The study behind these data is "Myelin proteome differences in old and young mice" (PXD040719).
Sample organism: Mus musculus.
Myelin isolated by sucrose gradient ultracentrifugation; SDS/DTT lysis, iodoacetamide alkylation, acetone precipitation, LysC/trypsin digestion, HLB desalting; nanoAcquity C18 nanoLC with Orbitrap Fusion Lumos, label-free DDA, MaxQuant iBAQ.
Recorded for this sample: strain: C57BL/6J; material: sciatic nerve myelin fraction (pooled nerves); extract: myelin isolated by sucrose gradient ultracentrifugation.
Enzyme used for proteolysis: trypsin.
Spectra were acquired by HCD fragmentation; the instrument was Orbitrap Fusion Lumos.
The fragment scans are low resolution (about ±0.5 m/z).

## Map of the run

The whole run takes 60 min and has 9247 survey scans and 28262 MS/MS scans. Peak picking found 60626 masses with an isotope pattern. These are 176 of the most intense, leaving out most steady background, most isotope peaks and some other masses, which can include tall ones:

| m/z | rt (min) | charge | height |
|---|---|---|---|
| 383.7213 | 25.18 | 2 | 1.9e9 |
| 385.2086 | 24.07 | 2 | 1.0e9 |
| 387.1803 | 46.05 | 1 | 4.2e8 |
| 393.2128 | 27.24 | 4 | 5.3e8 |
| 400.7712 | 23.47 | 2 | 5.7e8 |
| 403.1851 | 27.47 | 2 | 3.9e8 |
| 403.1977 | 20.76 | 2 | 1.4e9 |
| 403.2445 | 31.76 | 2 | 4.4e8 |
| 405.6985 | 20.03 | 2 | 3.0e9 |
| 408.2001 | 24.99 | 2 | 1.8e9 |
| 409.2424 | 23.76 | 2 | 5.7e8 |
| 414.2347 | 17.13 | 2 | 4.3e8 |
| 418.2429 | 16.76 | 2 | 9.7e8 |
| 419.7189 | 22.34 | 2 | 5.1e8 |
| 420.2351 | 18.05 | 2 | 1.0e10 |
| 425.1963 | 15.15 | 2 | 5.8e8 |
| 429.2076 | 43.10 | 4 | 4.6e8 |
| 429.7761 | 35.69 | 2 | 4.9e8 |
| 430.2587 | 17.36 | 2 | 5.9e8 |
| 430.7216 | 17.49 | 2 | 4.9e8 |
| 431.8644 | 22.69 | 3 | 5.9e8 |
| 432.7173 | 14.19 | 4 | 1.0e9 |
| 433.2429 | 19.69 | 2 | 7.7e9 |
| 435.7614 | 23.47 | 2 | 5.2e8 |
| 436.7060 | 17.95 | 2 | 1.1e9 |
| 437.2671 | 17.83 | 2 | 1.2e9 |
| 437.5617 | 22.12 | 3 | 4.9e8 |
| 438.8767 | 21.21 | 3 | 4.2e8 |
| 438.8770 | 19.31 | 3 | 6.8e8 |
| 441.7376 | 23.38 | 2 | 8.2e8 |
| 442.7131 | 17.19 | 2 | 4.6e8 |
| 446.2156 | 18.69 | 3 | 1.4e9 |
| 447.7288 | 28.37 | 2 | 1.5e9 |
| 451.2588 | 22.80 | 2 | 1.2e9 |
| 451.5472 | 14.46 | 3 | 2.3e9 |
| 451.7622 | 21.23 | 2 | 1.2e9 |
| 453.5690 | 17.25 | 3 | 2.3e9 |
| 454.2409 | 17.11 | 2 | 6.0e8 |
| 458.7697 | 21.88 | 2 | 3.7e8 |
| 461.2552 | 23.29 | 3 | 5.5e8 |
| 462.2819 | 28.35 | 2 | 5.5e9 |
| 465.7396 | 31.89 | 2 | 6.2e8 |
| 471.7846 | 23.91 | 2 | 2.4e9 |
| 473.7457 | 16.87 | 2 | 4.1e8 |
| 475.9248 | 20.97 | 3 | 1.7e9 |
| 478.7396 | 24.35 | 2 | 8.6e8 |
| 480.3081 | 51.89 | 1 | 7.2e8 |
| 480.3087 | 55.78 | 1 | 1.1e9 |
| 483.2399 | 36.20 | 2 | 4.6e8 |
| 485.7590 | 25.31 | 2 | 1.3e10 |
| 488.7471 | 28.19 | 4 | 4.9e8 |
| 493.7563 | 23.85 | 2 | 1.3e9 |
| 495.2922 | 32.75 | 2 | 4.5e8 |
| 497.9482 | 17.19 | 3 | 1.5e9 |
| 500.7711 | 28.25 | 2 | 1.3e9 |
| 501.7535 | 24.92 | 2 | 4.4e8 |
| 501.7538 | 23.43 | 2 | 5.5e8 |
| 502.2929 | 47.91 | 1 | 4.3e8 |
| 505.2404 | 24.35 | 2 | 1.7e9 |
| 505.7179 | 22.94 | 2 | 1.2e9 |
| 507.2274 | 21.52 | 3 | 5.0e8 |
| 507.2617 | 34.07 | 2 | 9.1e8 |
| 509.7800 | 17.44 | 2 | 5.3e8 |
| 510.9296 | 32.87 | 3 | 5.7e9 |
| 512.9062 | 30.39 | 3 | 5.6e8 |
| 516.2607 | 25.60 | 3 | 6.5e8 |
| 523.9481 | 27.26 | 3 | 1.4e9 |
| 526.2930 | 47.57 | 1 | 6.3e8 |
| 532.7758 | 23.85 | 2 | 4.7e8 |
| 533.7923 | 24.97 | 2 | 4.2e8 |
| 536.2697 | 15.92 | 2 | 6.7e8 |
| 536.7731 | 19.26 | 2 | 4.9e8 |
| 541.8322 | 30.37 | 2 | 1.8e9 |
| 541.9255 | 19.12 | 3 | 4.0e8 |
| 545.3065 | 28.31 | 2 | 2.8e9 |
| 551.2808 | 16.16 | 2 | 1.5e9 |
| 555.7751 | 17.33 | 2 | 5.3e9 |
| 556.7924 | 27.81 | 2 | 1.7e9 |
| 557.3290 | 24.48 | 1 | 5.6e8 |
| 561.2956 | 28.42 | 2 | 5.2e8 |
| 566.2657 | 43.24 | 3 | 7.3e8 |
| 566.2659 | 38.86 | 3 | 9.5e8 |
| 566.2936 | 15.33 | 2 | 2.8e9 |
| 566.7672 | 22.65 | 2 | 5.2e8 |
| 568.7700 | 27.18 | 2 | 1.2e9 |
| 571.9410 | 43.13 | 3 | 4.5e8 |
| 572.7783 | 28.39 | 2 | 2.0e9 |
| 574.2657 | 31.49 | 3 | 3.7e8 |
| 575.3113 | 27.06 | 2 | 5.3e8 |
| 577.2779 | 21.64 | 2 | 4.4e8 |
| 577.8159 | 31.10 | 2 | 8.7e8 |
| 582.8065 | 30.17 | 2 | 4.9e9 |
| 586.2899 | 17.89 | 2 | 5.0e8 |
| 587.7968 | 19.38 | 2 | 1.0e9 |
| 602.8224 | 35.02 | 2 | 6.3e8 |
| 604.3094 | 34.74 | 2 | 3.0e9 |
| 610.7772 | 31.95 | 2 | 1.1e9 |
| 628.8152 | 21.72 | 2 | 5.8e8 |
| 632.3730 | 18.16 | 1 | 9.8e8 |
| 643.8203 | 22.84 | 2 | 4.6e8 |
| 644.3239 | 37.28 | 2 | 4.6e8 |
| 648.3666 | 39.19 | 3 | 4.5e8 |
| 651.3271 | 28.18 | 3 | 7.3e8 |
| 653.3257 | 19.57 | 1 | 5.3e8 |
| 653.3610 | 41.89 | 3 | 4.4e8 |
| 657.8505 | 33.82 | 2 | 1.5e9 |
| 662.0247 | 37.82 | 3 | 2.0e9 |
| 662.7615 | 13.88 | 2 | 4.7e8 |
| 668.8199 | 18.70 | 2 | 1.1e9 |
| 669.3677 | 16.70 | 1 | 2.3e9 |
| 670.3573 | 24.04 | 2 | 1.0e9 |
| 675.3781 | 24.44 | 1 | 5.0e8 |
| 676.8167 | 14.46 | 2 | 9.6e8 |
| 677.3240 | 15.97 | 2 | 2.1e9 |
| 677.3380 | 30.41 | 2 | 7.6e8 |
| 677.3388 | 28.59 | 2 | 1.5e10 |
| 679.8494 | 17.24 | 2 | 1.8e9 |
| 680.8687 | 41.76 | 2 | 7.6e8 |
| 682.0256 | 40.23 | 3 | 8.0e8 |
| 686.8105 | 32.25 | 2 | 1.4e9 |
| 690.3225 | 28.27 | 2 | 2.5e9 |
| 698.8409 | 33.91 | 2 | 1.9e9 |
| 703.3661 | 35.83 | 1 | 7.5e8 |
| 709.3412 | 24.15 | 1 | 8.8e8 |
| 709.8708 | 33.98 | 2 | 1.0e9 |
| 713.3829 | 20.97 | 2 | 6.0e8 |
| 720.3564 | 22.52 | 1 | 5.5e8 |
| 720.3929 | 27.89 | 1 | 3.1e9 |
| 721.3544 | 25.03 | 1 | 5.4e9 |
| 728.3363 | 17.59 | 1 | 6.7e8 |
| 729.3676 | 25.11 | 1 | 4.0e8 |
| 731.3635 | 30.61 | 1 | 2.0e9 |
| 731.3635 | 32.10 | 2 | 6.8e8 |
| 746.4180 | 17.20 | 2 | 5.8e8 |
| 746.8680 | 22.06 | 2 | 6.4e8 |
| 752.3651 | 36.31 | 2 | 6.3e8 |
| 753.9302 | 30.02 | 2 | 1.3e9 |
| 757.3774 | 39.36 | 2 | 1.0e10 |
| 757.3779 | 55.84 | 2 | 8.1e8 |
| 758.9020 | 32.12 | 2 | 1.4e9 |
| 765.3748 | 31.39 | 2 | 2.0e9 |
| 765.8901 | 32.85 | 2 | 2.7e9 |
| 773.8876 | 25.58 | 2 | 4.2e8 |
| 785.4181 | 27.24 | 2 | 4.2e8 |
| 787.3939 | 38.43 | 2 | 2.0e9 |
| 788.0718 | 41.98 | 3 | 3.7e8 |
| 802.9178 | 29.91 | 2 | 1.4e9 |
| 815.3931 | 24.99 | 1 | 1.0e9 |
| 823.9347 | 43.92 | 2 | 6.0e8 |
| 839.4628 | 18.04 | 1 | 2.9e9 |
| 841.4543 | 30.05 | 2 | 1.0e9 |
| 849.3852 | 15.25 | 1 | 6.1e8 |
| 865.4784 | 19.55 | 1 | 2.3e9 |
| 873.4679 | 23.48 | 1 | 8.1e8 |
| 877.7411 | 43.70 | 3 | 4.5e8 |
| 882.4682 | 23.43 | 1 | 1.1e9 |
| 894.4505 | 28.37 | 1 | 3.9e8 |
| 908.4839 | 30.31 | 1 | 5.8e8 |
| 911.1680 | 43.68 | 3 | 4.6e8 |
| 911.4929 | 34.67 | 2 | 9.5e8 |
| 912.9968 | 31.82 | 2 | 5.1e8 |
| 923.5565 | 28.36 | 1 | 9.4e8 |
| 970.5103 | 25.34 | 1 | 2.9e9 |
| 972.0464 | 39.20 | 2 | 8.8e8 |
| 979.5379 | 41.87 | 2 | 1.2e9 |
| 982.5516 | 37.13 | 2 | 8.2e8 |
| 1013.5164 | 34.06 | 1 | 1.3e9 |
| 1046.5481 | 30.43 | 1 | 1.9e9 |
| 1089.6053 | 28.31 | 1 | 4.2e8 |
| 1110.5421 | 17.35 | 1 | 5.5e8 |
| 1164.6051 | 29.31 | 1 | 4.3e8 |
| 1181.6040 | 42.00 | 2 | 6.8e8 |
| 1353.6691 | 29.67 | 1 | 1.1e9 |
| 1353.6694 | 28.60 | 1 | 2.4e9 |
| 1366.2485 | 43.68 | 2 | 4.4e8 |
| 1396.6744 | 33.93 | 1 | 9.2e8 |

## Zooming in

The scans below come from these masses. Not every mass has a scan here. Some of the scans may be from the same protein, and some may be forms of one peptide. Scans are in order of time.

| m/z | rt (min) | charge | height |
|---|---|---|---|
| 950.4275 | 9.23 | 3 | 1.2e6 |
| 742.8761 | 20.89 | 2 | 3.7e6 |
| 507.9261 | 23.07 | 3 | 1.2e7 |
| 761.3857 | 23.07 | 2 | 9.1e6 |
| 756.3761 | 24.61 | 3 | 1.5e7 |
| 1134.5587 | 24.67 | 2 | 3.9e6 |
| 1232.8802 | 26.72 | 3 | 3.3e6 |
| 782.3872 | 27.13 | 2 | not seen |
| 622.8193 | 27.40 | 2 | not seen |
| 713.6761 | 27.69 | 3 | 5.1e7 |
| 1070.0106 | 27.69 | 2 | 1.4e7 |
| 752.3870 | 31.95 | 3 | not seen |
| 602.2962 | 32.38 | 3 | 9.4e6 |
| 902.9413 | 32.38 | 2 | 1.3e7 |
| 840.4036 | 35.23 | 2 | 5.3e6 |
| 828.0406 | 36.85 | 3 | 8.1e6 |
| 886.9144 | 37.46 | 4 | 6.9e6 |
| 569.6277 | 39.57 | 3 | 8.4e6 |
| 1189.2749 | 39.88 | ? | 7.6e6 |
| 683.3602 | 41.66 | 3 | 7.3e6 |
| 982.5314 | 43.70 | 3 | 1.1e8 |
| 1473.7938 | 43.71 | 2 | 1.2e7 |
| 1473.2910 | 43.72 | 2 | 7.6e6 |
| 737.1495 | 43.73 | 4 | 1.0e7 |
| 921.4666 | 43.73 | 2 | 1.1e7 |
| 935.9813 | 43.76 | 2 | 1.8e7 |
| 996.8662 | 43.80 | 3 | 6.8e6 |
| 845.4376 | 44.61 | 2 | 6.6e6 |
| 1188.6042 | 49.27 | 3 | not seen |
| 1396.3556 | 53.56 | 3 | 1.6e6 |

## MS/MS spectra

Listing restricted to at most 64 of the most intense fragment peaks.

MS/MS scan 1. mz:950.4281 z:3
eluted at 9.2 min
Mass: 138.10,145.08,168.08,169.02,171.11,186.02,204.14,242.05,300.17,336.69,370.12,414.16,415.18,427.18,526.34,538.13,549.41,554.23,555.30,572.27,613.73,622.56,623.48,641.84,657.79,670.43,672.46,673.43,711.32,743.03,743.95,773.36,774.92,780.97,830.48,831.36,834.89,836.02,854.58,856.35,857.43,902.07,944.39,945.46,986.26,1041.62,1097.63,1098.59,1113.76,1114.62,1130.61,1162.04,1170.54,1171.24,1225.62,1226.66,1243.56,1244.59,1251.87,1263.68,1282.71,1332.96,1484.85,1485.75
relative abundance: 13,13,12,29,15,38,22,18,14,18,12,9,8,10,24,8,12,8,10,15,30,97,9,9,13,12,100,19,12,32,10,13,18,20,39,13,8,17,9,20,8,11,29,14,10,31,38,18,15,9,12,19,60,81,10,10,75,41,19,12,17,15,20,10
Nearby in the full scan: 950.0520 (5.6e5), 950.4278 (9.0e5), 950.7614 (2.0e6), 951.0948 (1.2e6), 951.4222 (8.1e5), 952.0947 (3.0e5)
Assignments: nothing assigned
Rank 1: unassigned

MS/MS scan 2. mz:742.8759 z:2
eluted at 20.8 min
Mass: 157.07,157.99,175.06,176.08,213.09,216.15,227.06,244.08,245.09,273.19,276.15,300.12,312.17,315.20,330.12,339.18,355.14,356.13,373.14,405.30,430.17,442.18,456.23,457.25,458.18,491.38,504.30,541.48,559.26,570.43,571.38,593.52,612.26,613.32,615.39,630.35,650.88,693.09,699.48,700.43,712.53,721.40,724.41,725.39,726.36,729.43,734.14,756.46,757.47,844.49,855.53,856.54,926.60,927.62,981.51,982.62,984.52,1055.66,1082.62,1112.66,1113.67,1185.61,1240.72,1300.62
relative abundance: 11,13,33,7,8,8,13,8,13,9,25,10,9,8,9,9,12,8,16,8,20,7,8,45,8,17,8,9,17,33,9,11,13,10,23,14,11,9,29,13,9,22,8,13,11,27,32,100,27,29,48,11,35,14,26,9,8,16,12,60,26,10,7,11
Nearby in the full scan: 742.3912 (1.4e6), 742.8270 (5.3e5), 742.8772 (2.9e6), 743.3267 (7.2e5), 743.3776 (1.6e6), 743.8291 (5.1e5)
Assignments: y4 at 457.25, y5 +L at 570.43, y6 +E at 699.48, y7 +G at 756.46, y8 +V at 855.53, y9 +A at 926.60, y10 +E at 1055.66, y11 +G at 1112.66, y12 +Q at 1240.72, y14^2+ +GS at 693.09, b2 +(carb)-GG at 157.99, b3 +S at 245.09, b4 +Q at 373.14, b5 +G at 430.17, b6 +E at 559.26, b7 +A at 630.35, b8 +V at 729.43, b3-18 at 227.06, b4-18 at 355.14, b7-18 at 612.26, precursor-18^2+ at 734.14, y4 iso1 at 458.18, y5 iso1 at 571.38, y6 iso1 at 700.43, y7 iso1 at 757.47, y8 iso1 at 856.54, y9 iso1 at 927.62, y11 iso1 at 1113.67
Rank 1: (carb)-GGSQGEAVGELPRGK
ID confidence: 0.80
Next best: none close

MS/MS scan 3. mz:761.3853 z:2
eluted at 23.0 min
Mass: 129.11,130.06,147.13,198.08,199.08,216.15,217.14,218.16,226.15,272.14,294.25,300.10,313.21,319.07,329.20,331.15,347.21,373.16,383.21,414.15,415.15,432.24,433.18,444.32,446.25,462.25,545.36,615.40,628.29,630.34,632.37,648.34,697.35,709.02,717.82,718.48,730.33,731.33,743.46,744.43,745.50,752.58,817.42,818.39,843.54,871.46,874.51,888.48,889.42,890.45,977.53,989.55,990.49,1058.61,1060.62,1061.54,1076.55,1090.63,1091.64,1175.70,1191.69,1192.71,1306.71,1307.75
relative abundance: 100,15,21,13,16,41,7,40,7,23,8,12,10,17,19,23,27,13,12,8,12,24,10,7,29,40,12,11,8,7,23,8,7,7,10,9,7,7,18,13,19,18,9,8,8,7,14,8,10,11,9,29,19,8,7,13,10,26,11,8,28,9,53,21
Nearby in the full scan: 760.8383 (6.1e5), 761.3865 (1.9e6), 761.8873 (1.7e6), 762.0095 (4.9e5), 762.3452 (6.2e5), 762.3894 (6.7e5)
Assignments: y1 +K at 147.13, y2 +A at 218.16, y3 +E at 347.21, y4 +V at 446.25, y5 +V at 545.36, y6 +S at 632.37, y7 +L at 745.50, y7^2+ at 373.16, y8 +E at 874.51, y9 +D at 989.55, y10 +T at 1090.63, y11 +T at 1191.69, y12 +D at 1306.71, y13^2+ +K at 717.82, b2 +SK at 216.15, b3 +D at 331.15, b4 +T at 432.24, b6 +TD at 648.34, b8 +EL at 890.45, b9 +S at 977.53, b10 +V at 1076.55, b11 +V at 1175.70, y1-18 at 129.11, y3-18 at 329.20, y6-17 at 615.40, y13-18^2+ at 709.02, b2-18 at 198.08, b2-17 at 199.08, b3-18 at 313.21, b4-18 at 414.15, b4-17 at 415.15, b6-18 at 630.34, b10-18 at 1058.61, precursor-18^2+ at 752.58, b4 iso1 at 433.18, y9 iso1 at 990.49, y10 iso1 at 1091.64, y11 iso1 at 1192.71, y12 iso1 at 1307.75
Rank 1: SKDTTDELSVVEAK
ID confidence: 0.99
Next best: none close

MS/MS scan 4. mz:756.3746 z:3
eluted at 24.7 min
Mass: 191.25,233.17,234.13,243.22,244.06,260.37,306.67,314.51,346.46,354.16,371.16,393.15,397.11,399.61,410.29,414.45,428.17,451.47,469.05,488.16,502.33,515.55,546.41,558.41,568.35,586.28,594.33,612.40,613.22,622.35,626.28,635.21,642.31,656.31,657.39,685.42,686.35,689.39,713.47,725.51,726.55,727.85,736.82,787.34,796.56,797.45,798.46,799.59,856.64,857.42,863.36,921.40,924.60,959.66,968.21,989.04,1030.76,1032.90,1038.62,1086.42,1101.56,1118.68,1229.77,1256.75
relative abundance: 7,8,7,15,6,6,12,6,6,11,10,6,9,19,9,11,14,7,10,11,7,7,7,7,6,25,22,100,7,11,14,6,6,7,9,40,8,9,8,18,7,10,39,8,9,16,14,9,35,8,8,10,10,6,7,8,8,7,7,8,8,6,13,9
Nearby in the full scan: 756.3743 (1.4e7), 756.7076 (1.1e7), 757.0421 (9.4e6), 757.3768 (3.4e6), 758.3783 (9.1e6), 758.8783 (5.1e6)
Assignments: y3 +HSK at 371.16, y4 +G at 428.17, y6 +PS at 612.40, y6^2+ at 306.67, y7 +L at 725.51, y8 +A at 796.56, y9 +Q at 924.60, y10 +N at 1038.62, b6 at 586.28, b7 +V at 685.42, b9^2+ +IC at 451.47, b10 +E at 1030.76, b11 +A at 1101.56, b12 +Q at 1229.77, b14^2+ +NQ at 736.82, y3-17 at 354.16, y4-18 at 410.29, y6-18 at 594.33, b6-18 at 568.35, a6 at 558.41, a7 at 657.39, y6 iso1 at 613.22, b7 iso1 at 686.35, y7 iso1 at 726.55
Rank 1: KDDGGIVICEAQNQALPSGHSK
ID confidence: 0.99
Next best: none close

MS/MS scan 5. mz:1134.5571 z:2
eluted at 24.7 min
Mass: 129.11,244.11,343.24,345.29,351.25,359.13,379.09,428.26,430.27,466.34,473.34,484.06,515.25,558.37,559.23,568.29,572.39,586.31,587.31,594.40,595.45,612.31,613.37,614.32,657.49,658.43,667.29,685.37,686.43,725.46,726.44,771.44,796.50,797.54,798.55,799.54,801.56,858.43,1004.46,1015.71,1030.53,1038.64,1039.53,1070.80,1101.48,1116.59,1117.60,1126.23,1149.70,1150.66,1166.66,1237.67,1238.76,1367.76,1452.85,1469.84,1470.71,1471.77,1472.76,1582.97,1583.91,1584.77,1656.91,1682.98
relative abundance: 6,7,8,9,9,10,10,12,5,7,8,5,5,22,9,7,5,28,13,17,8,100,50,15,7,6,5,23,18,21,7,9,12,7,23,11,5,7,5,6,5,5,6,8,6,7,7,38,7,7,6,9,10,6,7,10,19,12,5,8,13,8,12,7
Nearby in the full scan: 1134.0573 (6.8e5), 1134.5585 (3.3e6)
Assignments: y4 at 428.26, y5 +S at 515.25, y6 +P at 612.31, y7 +L at 725.46, y8 +A at 796.50, y10 +NQ at 1038.64, y11 +Q at 1166.66, y12 +A at 1237.67, y14 +CE at 1469.84, b2 +KD at 244.11, b3 +D at 359.13, b5 +GG at 473.34, b6 +I at 586.31, b7 +V at 685.37, b8 +I at 798.55, b10 +CE at 1030.53, b11 +A at 1101.48, b14 +QNQ at 1471.77, y1-18 at 129.11, y6-18 at 594.40, y11-17 at 1149.70, b6-18 at 568.29, b7-18 at 667.29, a6 at 558.37, a7 at 657.49, b6 iso1 at 587.31, y6-18 iso1 at 595.45, y6 iso1 at 613.37, y7 iso1 at 726.44, y8 iso1 at 797.54, b8 iso1 at 799.54, b14 iso1 at 1472.76
Rank 1: KDDGGIVICEAQNQALPSGHSK selected as M+1
ID confidence: 0.55
Next best: KDDGGIVICEAQNQ(deam)ALPSGHSK (0.20); KDDGGIVICEAQN(deam)QALPSGHSK (0.15); KDDGGIVICEAQ(deam)NQALPSGHSK (0.10)
The 1 Da shift has two readings: isotope or deamidation.

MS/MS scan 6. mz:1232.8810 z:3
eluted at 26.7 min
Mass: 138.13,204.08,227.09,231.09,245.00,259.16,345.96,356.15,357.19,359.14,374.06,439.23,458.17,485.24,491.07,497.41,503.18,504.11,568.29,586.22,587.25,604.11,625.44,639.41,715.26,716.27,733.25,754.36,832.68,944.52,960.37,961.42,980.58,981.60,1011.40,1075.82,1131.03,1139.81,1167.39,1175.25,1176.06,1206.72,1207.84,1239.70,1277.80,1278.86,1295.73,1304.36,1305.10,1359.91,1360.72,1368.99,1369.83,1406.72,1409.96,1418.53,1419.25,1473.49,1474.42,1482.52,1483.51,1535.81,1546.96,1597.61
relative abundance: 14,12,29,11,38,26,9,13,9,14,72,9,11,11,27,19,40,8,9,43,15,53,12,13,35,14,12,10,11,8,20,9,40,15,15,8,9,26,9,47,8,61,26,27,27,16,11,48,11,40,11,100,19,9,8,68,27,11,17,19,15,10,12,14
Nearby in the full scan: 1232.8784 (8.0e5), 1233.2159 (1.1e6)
Assignments: nothing assigned
Rank 1: unknown

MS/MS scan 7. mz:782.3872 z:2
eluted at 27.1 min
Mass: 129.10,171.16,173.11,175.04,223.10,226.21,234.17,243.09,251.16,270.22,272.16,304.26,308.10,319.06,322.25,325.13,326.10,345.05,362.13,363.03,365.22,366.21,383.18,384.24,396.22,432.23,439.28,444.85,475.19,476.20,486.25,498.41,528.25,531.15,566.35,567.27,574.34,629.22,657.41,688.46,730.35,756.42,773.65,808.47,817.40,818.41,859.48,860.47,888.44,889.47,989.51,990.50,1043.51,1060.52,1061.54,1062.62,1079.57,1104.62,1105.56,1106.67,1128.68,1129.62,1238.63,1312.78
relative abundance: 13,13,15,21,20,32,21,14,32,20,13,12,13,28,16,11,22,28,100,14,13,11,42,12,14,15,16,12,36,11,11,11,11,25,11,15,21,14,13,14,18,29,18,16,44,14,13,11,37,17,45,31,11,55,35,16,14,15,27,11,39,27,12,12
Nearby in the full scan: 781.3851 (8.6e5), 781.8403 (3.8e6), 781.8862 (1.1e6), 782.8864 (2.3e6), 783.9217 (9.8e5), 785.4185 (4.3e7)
Assignments: y2 +SK at 234.17, y3 +M at 365.22, y4 +Y at 528.25, y6 +PM at 756.42, y10 at 1238.63, y11^2+ +H at 688.46, b3 +TSH at 326.10, b4 +L at 439.28, b5 +Q at 567.27, b7 +LQ at 808.47, y1-18 at 129.10, b2-18 at 171.16, b3-18 at 308.10, b8-17 at 888.44, b11-18 at 1312.78, precursor-18^2+ at 773.65, b8-17 iso1 at 889.47
Rank 1: TSHLQLQPMYMSK
ID confidence: 0.99
Next best: none close

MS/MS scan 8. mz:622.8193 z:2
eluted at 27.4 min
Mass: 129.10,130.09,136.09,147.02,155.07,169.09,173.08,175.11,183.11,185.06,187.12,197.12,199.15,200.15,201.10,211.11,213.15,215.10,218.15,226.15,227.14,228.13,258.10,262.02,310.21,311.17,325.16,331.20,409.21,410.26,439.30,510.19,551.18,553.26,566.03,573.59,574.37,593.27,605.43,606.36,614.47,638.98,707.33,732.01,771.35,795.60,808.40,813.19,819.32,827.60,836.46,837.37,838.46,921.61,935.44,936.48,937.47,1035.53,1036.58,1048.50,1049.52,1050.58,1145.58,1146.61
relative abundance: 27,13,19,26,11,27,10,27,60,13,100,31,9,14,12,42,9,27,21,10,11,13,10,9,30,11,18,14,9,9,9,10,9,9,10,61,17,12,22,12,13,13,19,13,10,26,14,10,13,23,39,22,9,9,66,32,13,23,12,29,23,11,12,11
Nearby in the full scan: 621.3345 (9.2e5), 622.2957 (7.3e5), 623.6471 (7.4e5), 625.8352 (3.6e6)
Assignments: y1 +R at 175.11, y5 at 593.27, y6 +N at 707.33, y7 +E at 836.46, y8 +V at 935.44, y9 +I at 1048.50, y10 +P at 1145.58, y10^2+ at 573.59, b2 +VP at 197.12, b3 +I at 310.21, b4 +V at 409.21, y7-17 at 819.32, a2 at 169.09, y7 iso1 at 837.37, y8 iso1 at 936.48, y9 iso1 at 1049.52, y10 iso1 at 1146.61
Rank 1: VPIVENSLCDR
ID confidence: 0.99
Next best: none close

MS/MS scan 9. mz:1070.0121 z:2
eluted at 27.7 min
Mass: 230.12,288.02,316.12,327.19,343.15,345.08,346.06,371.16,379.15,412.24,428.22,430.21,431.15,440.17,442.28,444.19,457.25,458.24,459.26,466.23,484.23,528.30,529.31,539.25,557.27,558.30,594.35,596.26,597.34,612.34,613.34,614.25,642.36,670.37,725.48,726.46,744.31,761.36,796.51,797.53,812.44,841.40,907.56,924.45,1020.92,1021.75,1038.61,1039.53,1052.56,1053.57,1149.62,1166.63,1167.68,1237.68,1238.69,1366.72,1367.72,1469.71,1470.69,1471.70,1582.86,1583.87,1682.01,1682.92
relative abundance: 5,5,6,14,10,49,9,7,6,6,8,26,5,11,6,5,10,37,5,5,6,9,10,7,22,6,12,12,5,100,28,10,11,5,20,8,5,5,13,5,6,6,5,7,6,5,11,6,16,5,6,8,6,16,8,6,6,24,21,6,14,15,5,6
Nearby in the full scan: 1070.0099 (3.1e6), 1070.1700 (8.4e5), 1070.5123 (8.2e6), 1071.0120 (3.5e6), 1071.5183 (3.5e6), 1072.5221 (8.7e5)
Relative to scan 4, the neutral mass is about 128.09 Da lighter. The peaks in common include scan 4's y3, y4, y6, y7, y8, y9 and y10. Moved by the same mass: that scan's b6 to 458.24 (b5 here), b7 to 557.27 (b6 here).
Assignments: y3 +HSK at 371.16, y4 +G at 428.22, y6 +PS at 612.34, y7 +L at 725.48, y8 +A at 796.51, y9 +Q at 924.45, y10 +N at 1038.61, y11 +Q at 1166.63, y12 +A at 1237.68, y13 +E at 1366.72, y14 +C at 1469.71, y15 +I at 1582.86, y16 +V at 1682.01, y16^2+ at 841.40, b3 +DDG at 288.02, b4 +G at 345.08, b5 +I at 458.24, b6 +V at 557.27, b7 +I at 670.37, y6-18 at 594.35, y9-17 at 907.56, y11-17 at 1149.62, b4-18 at 327.19, b5-18 at 440.17, b6-18 at 539.25, a5 at 430.21, a6 at 529.31, a7 at 642.36, b5 iso1 at 459.26, b6 iso1 at 558.30, y6 iso1 at 613.34, y7 iso1 at 726.46, y8 iso1 at 797.53, y10 iso1 at 1039.53, y11 iso1 at 1167.68, y12 iso1 at 1238.69, y13 iso1 at 1367.72, y14 iso1 at 1470.69, y15 iso1 at 1583.87, y16 iso1 at 1682.92
Rank 1: DDGGIVICEAQNQALPSGHSK
ID confidence: 0.99
Next best: none close

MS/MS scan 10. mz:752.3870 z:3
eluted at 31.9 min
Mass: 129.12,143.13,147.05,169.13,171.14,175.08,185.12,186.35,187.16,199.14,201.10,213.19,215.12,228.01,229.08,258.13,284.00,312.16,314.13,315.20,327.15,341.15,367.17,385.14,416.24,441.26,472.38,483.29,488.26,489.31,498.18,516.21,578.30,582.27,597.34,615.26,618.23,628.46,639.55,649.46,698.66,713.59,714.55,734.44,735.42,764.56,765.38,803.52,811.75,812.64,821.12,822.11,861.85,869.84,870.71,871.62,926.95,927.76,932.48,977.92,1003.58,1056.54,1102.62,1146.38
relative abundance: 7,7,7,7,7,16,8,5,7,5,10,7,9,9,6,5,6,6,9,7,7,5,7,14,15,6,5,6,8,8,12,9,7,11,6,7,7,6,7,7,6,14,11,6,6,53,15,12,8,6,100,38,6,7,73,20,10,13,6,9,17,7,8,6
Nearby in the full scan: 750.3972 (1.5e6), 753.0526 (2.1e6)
Assignments: y1 +R at 175.08, y3 +QI at 416.24, y5 +PN(deam) at 628.46, y7^2+ +PR at 441.26, y14^2+ at 764.56, y15^2+ +L at 821.12, y16^2+ +V at 870.71, y17^2+ +L at 926.95, y18^2+ +T at 977.92, b2 +EG at 187.16, b5 +DTL at 516.21, b6 +V at 615.26, b9 +LTC at 932.48, b10 +A at 1003.58, b11 +V at 1102.62, b2-18 at 169.13, b3-18 at 284.00, b4-18 at 385.14, b5-18 at 498.18, b6-18 at 597.34, a5 at 488.26
Rank 1: EGDTLVLTCAVTGNPRPN(deam)QIR
ID confidence: 0.85
Next best: none close

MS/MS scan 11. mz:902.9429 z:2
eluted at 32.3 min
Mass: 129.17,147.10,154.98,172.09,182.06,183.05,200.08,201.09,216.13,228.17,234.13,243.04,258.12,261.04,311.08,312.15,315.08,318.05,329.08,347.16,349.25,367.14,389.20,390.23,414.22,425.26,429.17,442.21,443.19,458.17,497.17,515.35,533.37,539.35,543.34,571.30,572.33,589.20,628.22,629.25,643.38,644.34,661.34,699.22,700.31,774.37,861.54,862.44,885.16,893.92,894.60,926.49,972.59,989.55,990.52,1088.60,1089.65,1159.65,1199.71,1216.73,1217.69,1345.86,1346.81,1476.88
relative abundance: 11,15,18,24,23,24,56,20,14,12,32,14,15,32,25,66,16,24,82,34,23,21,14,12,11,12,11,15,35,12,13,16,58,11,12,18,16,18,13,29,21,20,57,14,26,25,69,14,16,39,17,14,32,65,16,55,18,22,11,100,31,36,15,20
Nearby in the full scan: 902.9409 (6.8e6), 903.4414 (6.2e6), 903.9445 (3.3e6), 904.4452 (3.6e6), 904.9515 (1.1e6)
Assignments: y1 +K at 147.10, y2 +S at 234.13, y3 +L at 347.16, y5 +GE at 533.37, y6 +Q at 661.34, y7 +I at 774.37, y8 +S at 861.54, y9 +Q at 989.55, y10 +V at 1088.60, y11 +A at 1159.65, y12 +G at 1216.73, y13 +E at 1345.86, y14 +M at 1476.88, b2 +QA at 200.08, b3 +E at 329.08, b5 +ME at 589.20, y1-18 at 129.17, y2-18 at 216.13, y4-18 at 458.17, y5-18 at 515.35, y6-18 at 643.38, y12-17 at 1199.71, b2-18 at 182.06, b2-17 at 183.05, b3-18 at 311.08, b3-17 at 312.15, b4-18 at 442.21, b4-17 at 443.19, b5-18 at 571.30, b6-18 at 628.22, b6-17 at 629.25, b7-18 at 699.22, b7-17 at 700.31, b9-18 at 926.49, a2 at 172.09, precursor-18^2+ at 893.92, y8 iso1 at 862.44, y9 iso1 at 990.52, y10 iso1 at 1089.65, y12 iso1 at 1217.69, y13 iso1 at 1346.81
Rank 1: QAEMEGAVQSIQGELSK
ID confidence: 0.99
Next best: none close

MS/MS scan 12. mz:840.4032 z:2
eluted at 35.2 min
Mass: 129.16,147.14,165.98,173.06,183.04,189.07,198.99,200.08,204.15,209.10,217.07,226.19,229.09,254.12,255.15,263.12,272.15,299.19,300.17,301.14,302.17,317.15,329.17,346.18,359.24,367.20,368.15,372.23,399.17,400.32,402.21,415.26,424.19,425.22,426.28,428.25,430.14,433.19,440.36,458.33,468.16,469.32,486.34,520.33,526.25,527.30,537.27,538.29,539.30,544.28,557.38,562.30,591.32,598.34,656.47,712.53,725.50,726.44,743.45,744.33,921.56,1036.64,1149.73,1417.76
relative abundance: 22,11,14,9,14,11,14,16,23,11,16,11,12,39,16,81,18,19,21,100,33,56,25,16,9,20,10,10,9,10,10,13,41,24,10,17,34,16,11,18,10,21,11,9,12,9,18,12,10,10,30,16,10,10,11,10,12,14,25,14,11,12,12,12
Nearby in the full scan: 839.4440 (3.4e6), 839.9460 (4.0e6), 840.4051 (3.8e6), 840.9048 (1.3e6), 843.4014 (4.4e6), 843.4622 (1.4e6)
Assignments: y1 +F at 165.98, y2 +P at 263.12, y4 +KE at 520.33, y5 +A at 591.32, b2 +DT at 217.07, b4 +TD at 433.19, b5 +E at 562.30, b13 at 1417.76, b2-18 at 198.99, b3-18 at 300.17, b4-18 at 415.26, b5-18 at 544.28, a2 at 189.07
Rank 1: DTTDELSVVEAKEPF
ID confidence: 0.98
Next best: none close

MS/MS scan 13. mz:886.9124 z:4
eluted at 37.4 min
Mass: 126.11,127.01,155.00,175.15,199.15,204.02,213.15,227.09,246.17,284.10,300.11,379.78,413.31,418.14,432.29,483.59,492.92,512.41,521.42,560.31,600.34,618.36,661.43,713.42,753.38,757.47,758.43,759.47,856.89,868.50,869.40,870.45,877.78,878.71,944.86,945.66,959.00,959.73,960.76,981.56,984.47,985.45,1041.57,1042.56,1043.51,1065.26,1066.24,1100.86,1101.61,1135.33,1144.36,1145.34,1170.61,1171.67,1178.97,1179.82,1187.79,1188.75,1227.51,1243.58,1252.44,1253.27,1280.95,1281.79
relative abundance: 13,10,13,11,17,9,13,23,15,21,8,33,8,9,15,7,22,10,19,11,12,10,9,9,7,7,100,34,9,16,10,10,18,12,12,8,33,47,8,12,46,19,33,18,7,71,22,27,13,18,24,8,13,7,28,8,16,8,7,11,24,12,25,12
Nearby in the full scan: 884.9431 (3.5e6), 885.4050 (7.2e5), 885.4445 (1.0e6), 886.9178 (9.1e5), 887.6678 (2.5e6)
Assignments: y2 +AR at 246.17, y4 +GE at 432.29, y5 +Q at 560.31, y6 +T at 661.43, y7 +P at 758.43, y7^2+ at 379.78, y9 +PE at 984.47, y9^2+ at 492.92, y10 +G at 1041.57, y10^2+ at 521.42, y11 +E at 1170.61, b16^2+ at 959.73, b18^2+ +PD at 1065.26, b22^2+ at 1252.44, b23^2+ +G at 1280.95, b22-18^2+ at 1243.58, y1 or b1 at 175.15, b30^3+ or b19^2+ at 1100.86, y7 iso1 at 759.47, y9 iso1 at 985.45, y10 iso1 at 1042.56, y11 iso1 at 1171.67
Rank 1: (carb)-MEDVTLHIVERPYSGFPDASSEGPEPTQGEAR
ID confidence: 0.30
Next best: none close

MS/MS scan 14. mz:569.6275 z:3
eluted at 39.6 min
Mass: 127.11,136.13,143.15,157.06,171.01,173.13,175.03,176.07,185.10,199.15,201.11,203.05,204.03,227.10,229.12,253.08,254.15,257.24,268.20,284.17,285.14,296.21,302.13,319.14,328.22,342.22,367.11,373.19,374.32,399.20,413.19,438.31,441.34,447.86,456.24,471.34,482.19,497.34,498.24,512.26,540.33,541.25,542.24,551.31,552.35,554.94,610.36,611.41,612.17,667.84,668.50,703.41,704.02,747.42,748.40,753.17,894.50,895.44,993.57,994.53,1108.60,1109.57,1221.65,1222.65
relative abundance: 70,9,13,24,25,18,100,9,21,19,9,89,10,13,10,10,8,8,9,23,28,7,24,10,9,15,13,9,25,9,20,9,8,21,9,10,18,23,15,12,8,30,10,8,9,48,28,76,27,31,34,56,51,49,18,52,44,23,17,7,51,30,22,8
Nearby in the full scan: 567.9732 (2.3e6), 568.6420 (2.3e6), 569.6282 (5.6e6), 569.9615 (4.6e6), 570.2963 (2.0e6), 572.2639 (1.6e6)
Assignments: y3 +SGR at 319.14, y4 +Y at 482.19, y5 +Q at 610.36, y6 +H at 747.42, y6^2+ at 374.32, y7 +F at 894.50, y7^2+ at 447.86, y8 +V at 993.57, y8^2+ at 497.34, y9 +D at 1108.60, y9^2+ at 554.94, y10 +I at 1221.65, y10^2+ at 611.41, y11^2+ +L at 667.84, y12^2+ +A at 703.41, y13^2+ +V at 753.17, b2 +AM at 203.05, b3 +V at 302.13, b4 +A at 373.19, b2-18 at 185.10, b3-18 at 284.17, y1 or a2 at 175.03, immonium Y at 136.13, y6 iso1 at 748.40, y7 iso1 at 895.44, y8 iso1 at 994.53, y9 iso1 at 1109.57, y10 iso1 at 1222.65
Rank 1: AMVALIDVFHQYSGR
ID confidence: 0.99
Next best: none close

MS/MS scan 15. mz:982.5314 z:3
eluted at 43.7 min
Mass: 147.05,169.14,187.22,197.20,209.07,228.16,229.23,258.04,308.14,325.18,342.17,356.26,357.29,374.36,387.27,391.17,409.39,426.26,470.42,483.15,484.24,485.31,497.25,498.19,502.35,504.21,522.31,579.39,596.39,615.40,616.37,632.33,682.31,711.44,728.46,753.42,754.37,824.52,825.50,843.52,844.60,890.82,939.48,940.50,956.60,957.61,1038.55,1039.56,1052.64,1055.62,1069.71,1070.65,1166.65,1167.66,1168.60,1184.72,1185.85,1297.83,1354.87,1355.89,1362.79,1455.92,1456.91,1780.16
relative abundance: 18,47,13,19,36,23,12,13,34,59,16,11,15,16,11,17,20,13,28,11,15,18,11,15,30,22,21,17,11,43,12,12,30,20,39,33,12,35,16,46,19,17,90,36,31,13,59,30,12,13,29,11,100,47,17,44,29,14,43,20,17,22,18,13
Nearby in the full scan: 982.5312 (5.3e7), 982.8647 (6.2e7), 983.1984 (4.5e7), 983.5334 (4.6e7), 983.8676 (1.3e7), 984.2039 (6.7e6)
Assignments: y1 +K at 147.05, y3 +QV at 374.36, y4 +Q at 502.35, y5 +L at 615.40, y6 +I at 728.46, y7 +D at 843.52, y8 +L at 956.60, y9 +L at 1069.71, y10 +D at 1184.72, y11 +L at 1297.83, y12 +G at 1354.87, y13 +T at 1455.92, y16 +PVQ at 1780.16, y16^2+ at 890.82, b2 +AH at 209.07, b3 +V at 308.14, b4 +T at 409.39, b5 +L at 522.31, b6 +G at 579.39, b7^2+ +C at 342.17, b8 +A at 753.42, b9 +A at 824.52, b10 +D at 939.48, b10^2+ at 470.42, b11 +V at 1038.55, b12 +Q at 1166.65, b13^2+ +P at 632.33, b14 +V at 1362.79, y2-18 at 228.16, y3-18 at 356.26, y3-17 at 357.29, y4-18 at 484.24, y4-17 at 485.31, y6-17 at 711.44, b4-18 at 391.17, b7 or b14^2+ at 682.31, y5 iso1 at 616.37, b8 iso1 at 754.37, y7 iso1 at 844.60, b10 iso1 at 940.50, y8 iso1 at 957.61, b11 iso1 at 1039.56, y9 iso1 at 1070.65, b12 iso1 at 1167.66, y10 iso1 at 1185.85, y12 iso1 at 1355.89, y13 iso1 at 1456.91
Rank 1: AHVTLGCAADVQPVQTGLDLLDILQQVK
ID confidence: 0.99
Next best: none close

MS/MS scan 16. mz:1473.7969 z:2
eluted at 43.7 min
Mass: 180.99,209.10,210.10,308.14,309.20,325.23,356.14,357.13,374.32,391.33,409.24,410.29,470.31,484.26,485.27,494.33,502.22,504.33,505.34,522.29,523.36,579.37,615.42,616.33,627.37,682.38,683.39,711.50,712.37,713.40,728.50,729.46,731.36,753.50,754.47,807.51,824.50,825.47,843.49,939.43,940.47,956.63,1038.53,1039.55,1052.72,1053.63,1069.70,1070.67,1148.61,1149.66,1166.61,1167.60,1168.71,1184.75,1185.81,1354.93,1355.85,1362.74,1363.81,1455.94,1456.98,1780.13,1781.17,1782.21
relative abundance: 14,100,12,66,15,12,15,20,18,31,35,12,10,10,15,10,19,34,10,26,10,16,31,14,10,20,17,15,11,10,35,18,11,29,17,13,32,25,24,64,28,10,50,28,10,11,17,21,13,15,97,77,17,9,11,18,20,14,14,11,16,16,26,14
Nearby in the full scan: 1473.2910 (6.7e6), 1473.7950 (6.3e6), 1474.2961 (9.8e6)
Assignments: y3 +QVK at 374.32, y4 +Q at 502.22, y5 +L at 615.42, y6 +I at 728.50, y7 +D at 843.49, y8 +L at 956.63, y9 +L at 1069.70, y10 +D at 1184.75, y12 +GL at 1354.93, y13 +T at 1455.94, y16 +PVQ at 1780.13, b2 +AH at 209.10, b3 +V at 308.14, b4 +T at 409.24, b5 +L at 522.29, b6 +G at 579.37, b7 +C at 682.38, b8 +A at 753.50, b9 +A at 824.50, b10 +D at 939.43, b11 +V at 1038.53, b12 +Q at 1166.61, b14 +PV at 1362.74, y4-18 at 484.26, y4-17 at 485.27, y6-17 at 711.50, b4-18 at 391.33, b5-18 at 504.33, b12-18 at 1148.61, b12-17 at 1149.66, a2 at 180.99, a5 at 494.33, b4 iso1 at 410.29, b5-18 iso1 at 505.34, b5 iso1 at 523.36, y5 iso1 at 616.33, y6 iso1 at 729.46, b8 iso1 at 754.47, b10 iso1 at 940.47, b11 iso1 at 1039.55, b12 iso1 at 1167.60, b14 iso1 at 1363.81
Rank 1: AHVTLGCAADVQPVQTGLDLLDILQQVK selected as M+1
ID confidence: 0.99
Next best: none close

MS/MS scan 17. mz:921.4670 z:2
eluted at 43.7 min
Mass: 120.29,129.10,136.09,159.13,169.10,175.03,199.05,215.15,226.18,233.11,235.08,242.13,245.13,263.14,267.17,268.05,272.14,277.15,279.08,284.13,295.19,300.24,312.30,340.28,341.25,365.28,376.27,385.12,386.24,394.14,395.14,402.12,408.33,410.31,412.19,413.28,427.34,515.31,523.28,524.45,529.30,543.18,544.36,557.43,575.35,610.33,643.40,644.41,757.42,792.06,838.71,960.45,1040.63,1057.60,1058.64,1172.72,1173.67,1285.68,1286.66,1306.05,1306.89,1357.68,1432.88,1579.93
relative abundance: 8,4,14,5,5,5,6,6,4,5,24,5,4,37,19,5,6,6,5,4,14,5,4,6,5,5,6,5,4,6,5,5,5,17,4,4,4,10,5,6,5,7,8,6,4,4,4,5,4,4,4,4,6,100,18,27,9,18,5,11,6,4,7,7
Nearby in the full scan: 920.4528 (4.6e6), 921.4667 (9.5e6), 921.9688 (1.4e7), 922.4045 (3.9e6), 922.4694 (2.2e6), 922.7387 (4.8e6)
Assignments: y1 +R at 175.03, y3 +IN at 402.12, y4 +L at 515.31, y8 at 960.45, y9 +P at 1057.60, y10 +D at 1172.72, y11 +L at 1285.68, y11^2+ at 643.40, y12 +F at 1432.88, y13 +F at 1579.93, b2 +YV at 263.14, b3 +F at 410.31, b4 +F at 557.43, y2-17 at 272.14, y9-17 at 1040.63, b2-18 at 245.13, a2 at 235.08, a6 at 757.42, immonium F at 120.29, y9 iso1 at 1058.64, y10 iso1 at 1173.67, y11 iso1 at 1286.66
Rank 1: YVFFLDPCNLDLINR
ID confidence: 0.99
Next best: none close

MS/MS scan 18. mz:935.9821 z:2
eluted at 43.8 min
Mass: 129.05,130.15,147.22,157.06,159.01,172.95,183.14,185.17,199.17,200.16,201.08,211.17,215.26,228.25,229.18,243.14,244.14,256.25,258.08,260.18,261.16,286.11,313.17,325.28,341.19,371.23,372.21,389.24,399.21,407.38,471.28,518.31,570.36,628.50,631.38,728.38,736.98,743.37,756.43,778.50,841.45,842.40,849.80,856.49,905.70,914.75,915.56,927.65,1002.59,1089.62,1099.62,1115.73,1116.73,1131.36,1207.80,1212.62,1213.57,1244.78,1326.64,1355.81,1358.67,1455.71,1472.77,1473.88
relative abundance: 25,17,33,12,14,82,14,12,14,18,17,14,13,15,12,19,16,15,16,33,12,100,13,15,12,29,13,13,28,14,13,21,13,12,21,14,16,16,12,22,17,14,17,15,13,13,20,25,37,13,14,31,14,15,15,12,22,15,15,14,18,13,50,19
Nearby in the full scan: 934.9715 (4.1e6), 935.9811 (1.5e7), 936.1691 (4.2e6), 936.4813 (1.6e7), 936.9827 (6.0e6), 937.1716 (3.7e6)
Assignments: y1 +K at 147.22, y2 +I at 260.18, y3 +E at 389.24, y4 +E at 518.31, y5 +L at 631.38, y6 +F at 778.50, y7 +H at 915.56, y8 +S at 1002.59, y9 +L at 1115.73, y10 +E at 1244.78, y11 +N at 1358.67, y12 +N at 1472.77, y12^2+ at 736.98, b1 +(carb)-E at 172.95, b2 +L at 286.11, b3 +I at 399.21, b6 +NNE at 756.43, y1-18 at 129.05, y12-17 at 1455.71, a2 at 258.08, a6 at 728.38, a10 at 1212.62, a3 or y3-18 at 371.23, y9 iso1 at 1116.73, y12 iso1 at 1473.88
Rank 1: (carb)-ELINNELSHFLEEIK
ID confidence: 0.90
Next best: none close

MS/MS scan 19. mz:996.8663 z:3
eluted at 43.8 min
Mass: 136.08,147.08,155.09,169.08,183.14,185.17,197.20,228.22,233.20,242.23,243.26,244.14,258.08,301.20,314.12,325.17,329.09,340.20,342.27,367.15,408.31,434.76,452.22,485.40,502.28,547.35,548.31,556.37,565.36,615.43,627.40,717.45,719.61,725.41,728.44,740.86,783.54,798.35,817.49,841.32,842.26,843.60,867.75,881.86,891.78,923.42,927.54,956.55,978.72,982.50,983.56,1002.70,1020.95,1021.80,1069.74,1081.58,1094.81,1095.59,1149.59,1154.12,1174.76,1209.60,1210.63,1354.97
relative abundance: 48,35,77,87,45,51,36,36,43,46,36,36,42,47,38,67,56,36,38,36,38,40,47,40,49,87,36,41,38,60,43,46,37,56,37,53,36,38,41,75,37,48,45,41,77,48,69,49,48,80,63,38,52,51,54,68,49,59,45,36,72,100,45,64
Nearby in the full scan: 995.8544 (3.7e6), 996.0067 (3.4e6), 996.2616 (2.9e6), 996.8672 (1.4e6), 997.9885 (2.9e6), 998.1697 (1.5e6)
Against scan 15, the neutral mass is about 43.00 Da heavier. The peaks in common include that scan's y1, y4, y5, y6, y7, y8, y9 and y12. Shifted by that mass: that scan's b4 to 452.22, b5 to 565.36, b10 to 982.50, b11 to 1081.58, b12 to 1209.60.
Assignments: y1 +K at 147.08, y4 +QQV at 502.28, y5 +L at 615.43, y6 +I at 728.44, y7 +D at 843.60, y8 +L at 956.55, y9 +L at 1069.74, y12 +GLD at 1354.97, b4 at 452.22, b5 +L at 565.36, b7 +GC at 725.41, b10 +AAD at 982.50, b11 +V at 1081.58, b12 +Q at 1209.60, y2-18 at 228.22, b5-18 at 547.35, b5-18 iso1 at 548.31, b10 iso1 at 983.56, b12 iso1 at 1210.63
Rank 1: (carb)-AHVTLGCAADVQPVQTGLDLLDILQQVK
ID confidence: 0.80
Next best: none close

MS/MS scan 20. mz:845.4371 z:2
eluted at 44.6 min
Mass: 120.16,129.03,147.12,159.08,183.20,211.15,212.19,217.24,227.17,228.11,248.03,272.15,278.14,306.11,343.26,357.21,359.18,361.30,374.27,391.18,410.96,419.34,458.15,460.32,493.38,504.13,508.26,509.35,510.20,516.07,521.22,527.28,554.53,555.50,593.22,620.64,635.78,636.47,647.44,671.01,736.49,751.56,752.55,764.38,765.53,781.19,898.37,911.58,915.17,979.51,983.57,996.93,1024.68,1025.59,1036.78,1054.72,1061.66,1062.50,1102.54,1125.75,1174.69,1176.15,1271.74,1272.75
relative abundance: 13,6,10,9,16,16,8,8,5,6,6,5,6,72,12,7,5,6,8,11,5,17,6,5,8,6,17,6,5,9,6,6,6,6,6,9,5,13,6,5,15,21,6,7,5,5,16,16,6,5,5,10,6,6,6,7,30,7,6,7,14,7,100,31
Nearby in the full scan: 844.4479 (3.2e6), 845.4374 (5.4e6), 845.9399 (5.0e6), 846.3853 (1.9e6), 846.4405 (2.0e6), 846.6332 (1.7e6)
Assignments: y1 +K at 147.12, y2 +T at 248.03, y3 +L at 361.30, y4 +F at 508.26, y6 +GW at 751.56, y7 +F at 898.37, y8 +Y at 1061.66, y9 +L at 1174.69, y10 +P at 1271.74, y10^2+ at 636.47, b2 +(carb)-DF at 306.11, b3 +L at 419.34, b4 +P at 516.07, y3-18 at 343.26, a2 at 278.14, a3 at 391.18, a7 at 911.58, immonium F at 120.16, y4 iso1 at 509.35, y6 iso1 at 752.55, y8 iso1 at 1062.50, y10 iso1 at 1272.75
Rank 1: (carb)-DFLPLYFGWFLTK
ID confidence: 0.90
Next best: none close

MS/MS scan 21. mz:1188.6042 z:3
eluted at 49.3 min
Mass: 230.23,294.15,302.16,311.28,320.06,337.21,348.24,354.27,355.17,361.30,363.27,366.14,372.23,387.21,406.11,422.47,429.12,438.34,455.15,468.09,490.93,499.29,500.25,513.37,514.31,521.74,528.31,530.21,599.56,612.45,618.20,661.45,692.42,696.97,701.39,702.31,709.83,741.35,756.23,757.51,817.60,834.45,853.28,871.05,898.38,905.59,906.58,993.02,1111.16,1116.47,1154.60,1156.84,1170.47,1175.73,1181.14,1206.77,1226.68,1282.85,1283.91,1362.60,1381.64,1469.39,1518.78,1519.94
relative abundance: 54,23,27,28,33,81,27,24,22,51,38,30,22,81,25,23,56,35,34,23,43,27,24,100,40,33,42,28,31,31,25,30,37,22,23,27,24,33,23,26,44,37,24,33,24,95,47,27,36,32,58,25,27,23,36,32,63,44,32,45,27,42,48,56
Assignments: y5 at 513.37, y12 at 1154.60, y13 +K at 1282.85, y15^2+ +LD at 756.23, y18^2+ +PSD at 905.59, y22^2+ at 1175.73, y25^2+ +DQ(deam)E at 1362.60, y27^2+ +LT at 1469.39, y28^2+ +V at 1518.78, b3 +TAG at 230.23, b5 +AQ at 429.12, b6 +V at 528.31, y3-17 at 302.16, y5 iso1 at 514.31, y13 iso1 at 1283.91
Rank 1: TAGAQVVLTDQ(deam)ELQLWPSDLDKPSASEGLPPGSR
ID confidence: 0.20
Next best: TAGAQVVLTDQELQ(deam)LWPSDLDKPSASEGLPPGSR (0.10)
The doubt is over which residue is modified.

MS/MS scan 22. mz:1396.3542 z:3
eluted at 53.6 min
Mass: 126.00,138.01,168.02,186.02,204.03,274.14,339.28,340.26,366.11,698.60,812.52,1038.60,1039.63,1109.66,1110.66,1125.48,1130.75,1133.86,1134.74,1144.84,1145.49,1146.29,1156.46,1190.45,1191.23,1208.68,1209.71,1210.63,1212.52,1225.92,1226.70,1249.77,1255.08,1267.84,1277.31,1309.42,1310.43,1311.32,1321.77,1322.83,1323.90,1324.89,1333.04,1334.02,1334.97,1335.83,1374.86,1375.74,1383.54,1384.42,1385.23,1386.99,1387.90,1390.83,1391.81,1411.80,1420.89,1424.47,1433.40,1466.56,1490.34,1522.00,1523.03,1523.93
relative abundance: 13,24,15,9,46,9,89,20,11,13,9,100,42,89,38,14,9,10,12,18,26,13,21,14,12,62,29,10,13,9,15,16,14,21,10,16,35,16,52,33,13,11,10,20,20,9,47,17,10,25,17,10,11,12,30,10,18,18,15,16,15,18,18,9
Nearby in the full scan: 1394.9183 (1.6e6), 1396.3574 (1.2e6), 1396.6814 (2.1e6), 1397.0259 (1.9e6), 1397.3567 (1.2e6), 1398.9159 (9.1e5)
Assignments: y2 +VR at 274.14, y6 at 698.60, y7 +N at 812.52, y9 +PE at 1038.60, y10 +A at 1109.66, y11 +V at 1208.68, y12 +L at 1321.77, y13 +V at 1420.89, y14 +T at 1522.00, y22^2+ at 1212.52, y26^2+ at 1466.56, b23^2+ at 1333.04, b24^2+ +T at 1383.54, b25^2+ +V at 1433.40, b22-18^2+ at 1267.84, b24-18^2+ at 1374.86, y9 iso1 at 1039.63, y10 iso1 at 1110.66, y11 iso1 at 1209.71, y12 iso1 at 1322.83
Rank 1: LEDEGGYFCQLYTEDTHHQIATLTVLVAPENPVVEVR selected as M+1
ID confidence: 0.90
Next best: none close

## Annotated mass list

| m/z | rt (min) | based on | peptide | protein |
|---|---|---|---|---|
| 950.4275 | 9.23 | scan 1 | unlabelled | - |
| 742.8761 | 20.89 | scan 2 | (carb)-GGSQGEAVGELPRGK (uncertain) | Cnp, if the peptide is right |
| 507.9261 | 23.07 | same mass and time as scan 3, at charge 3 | SKDTTDELSVVEAK | Gjc3 |
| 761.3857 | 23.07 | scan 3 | SKDTTDELSVVEAK | Gjc3 |
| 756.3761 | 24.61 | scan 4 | KDDGGIVICEAQNQALPSGHSK | Cadm4 |
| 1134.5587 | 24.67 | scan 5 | KDDGGIVICEAQNQALPSGHSK selected as M+1 (uncertain) | Cadm4 |
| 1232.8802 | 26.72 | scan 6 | unlabelled | - |
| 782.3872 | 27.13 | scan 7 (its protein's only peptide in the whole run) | TSHLQLQPMYMSK | Nkain2 (rests on one peptide) |
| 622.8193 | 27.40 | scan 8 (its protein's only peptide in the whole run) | VPIVENSLCDR | Tpsb2 (rests on one peptide) |
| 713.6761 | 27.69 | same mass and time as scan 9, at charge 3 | DDGGIVICEAQNQALPSGHSK | Cadm4 |
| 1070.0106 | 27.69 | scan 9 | DDGGIVICEAQNQALPSGHSK | Cadm4 |
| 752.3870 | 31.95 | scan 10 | EGDTLVLTCAVTGNPRPN(deam)QIR | Cadm4 |
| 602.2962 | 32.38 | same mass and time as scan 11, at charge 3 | QAEMEGAVQSIQGELSK | Cavin1 |
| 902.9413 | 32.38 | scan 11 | QAEMEGAVQSIQGELSK | Cavin1 |
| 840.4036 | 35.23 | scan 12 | DTTDELSVVEAKEPF | Gjc3 |
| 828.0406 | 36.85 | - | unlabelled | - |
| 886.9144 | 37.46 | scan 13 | (carb)-MEDVTLHIVERPYSGFPDASSEGPEPTQGEAR (only a guess) | Cavin1, if the peptide is right |
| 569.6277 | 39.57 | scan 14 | AMVALIDVFHQYSGR | S100b |
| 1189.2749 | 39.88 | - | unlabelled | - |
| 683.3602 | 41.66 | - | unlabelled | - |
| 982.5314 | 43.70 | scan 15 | AHVTLGCAADVQPVQTGLDLLDILQQVK | Cnp |
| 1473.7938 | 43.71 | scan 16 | AHVTLGCAADVQPVQTGLDLLDILQQVK selected as M+1 | Cnp |
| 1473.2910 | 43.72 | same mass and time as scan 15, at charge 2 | AHVTLGCAADVQPVQTGLDLLDILQQVK | Cnp |
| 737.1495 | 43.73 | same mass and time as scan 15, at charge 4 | AHVTLGCAADVQPVQTGLDLLDILQQVK | Cnp |
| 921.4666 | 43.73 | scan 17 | YVFFLDPCNLDLINR | Slc44a1 |
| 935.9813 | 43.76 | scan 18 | (carb)-ELINNELSHFLEEIK | S100b |
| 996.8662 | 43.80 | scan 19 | (carb)-AHVTLGCAADVQPVQTGLDLLDILQQVK (uncertain) | Cnp, if the peptide is right |
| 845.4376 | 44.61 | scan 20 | (carb)-DFLPLYFGWFLTK | Cnp |
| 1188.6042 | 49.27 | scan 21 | TAGAQVVLTDQ(deam)ELQLWPSDLDKPSASEGLPPGSR (only a guess) | Cnp, if the peptide is right |
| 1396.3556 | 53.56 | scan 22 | LEDEGGYFCQLYTEDTHHQIATLTVLVAPENPVVEVR selected as M+1 | Cadm4 |

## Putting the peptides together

- Scans 3 and 12: 2 peptides of Gap junction gamma-3 protein (Gjc3, Q921C1). These scans cover residues 253-269 of its 269 residues.
- Scans 4, 5, 9, 10 and 22: 4 peptides of Cell adhesion molecule 4 (Cadm4, Q8R464). These scans cover residues 96-132, 191-212 and 237-257 of its 388 residues.
- Scans 14 and 18: 2 peptides of Protein S100-B (S100b, P50114). These scans cover residues 7-21 and 35-49 of its 92 residues.
- Scans 15, 16 and 20: 2 peptides of 2',3'-cyclic-nucleotide 3'-phosphodiesterase (Cnp, P16330). These scans cover residues 183-195 and 328-355 of its 420 residues. Scans 2, 19 and 21 may belong here too.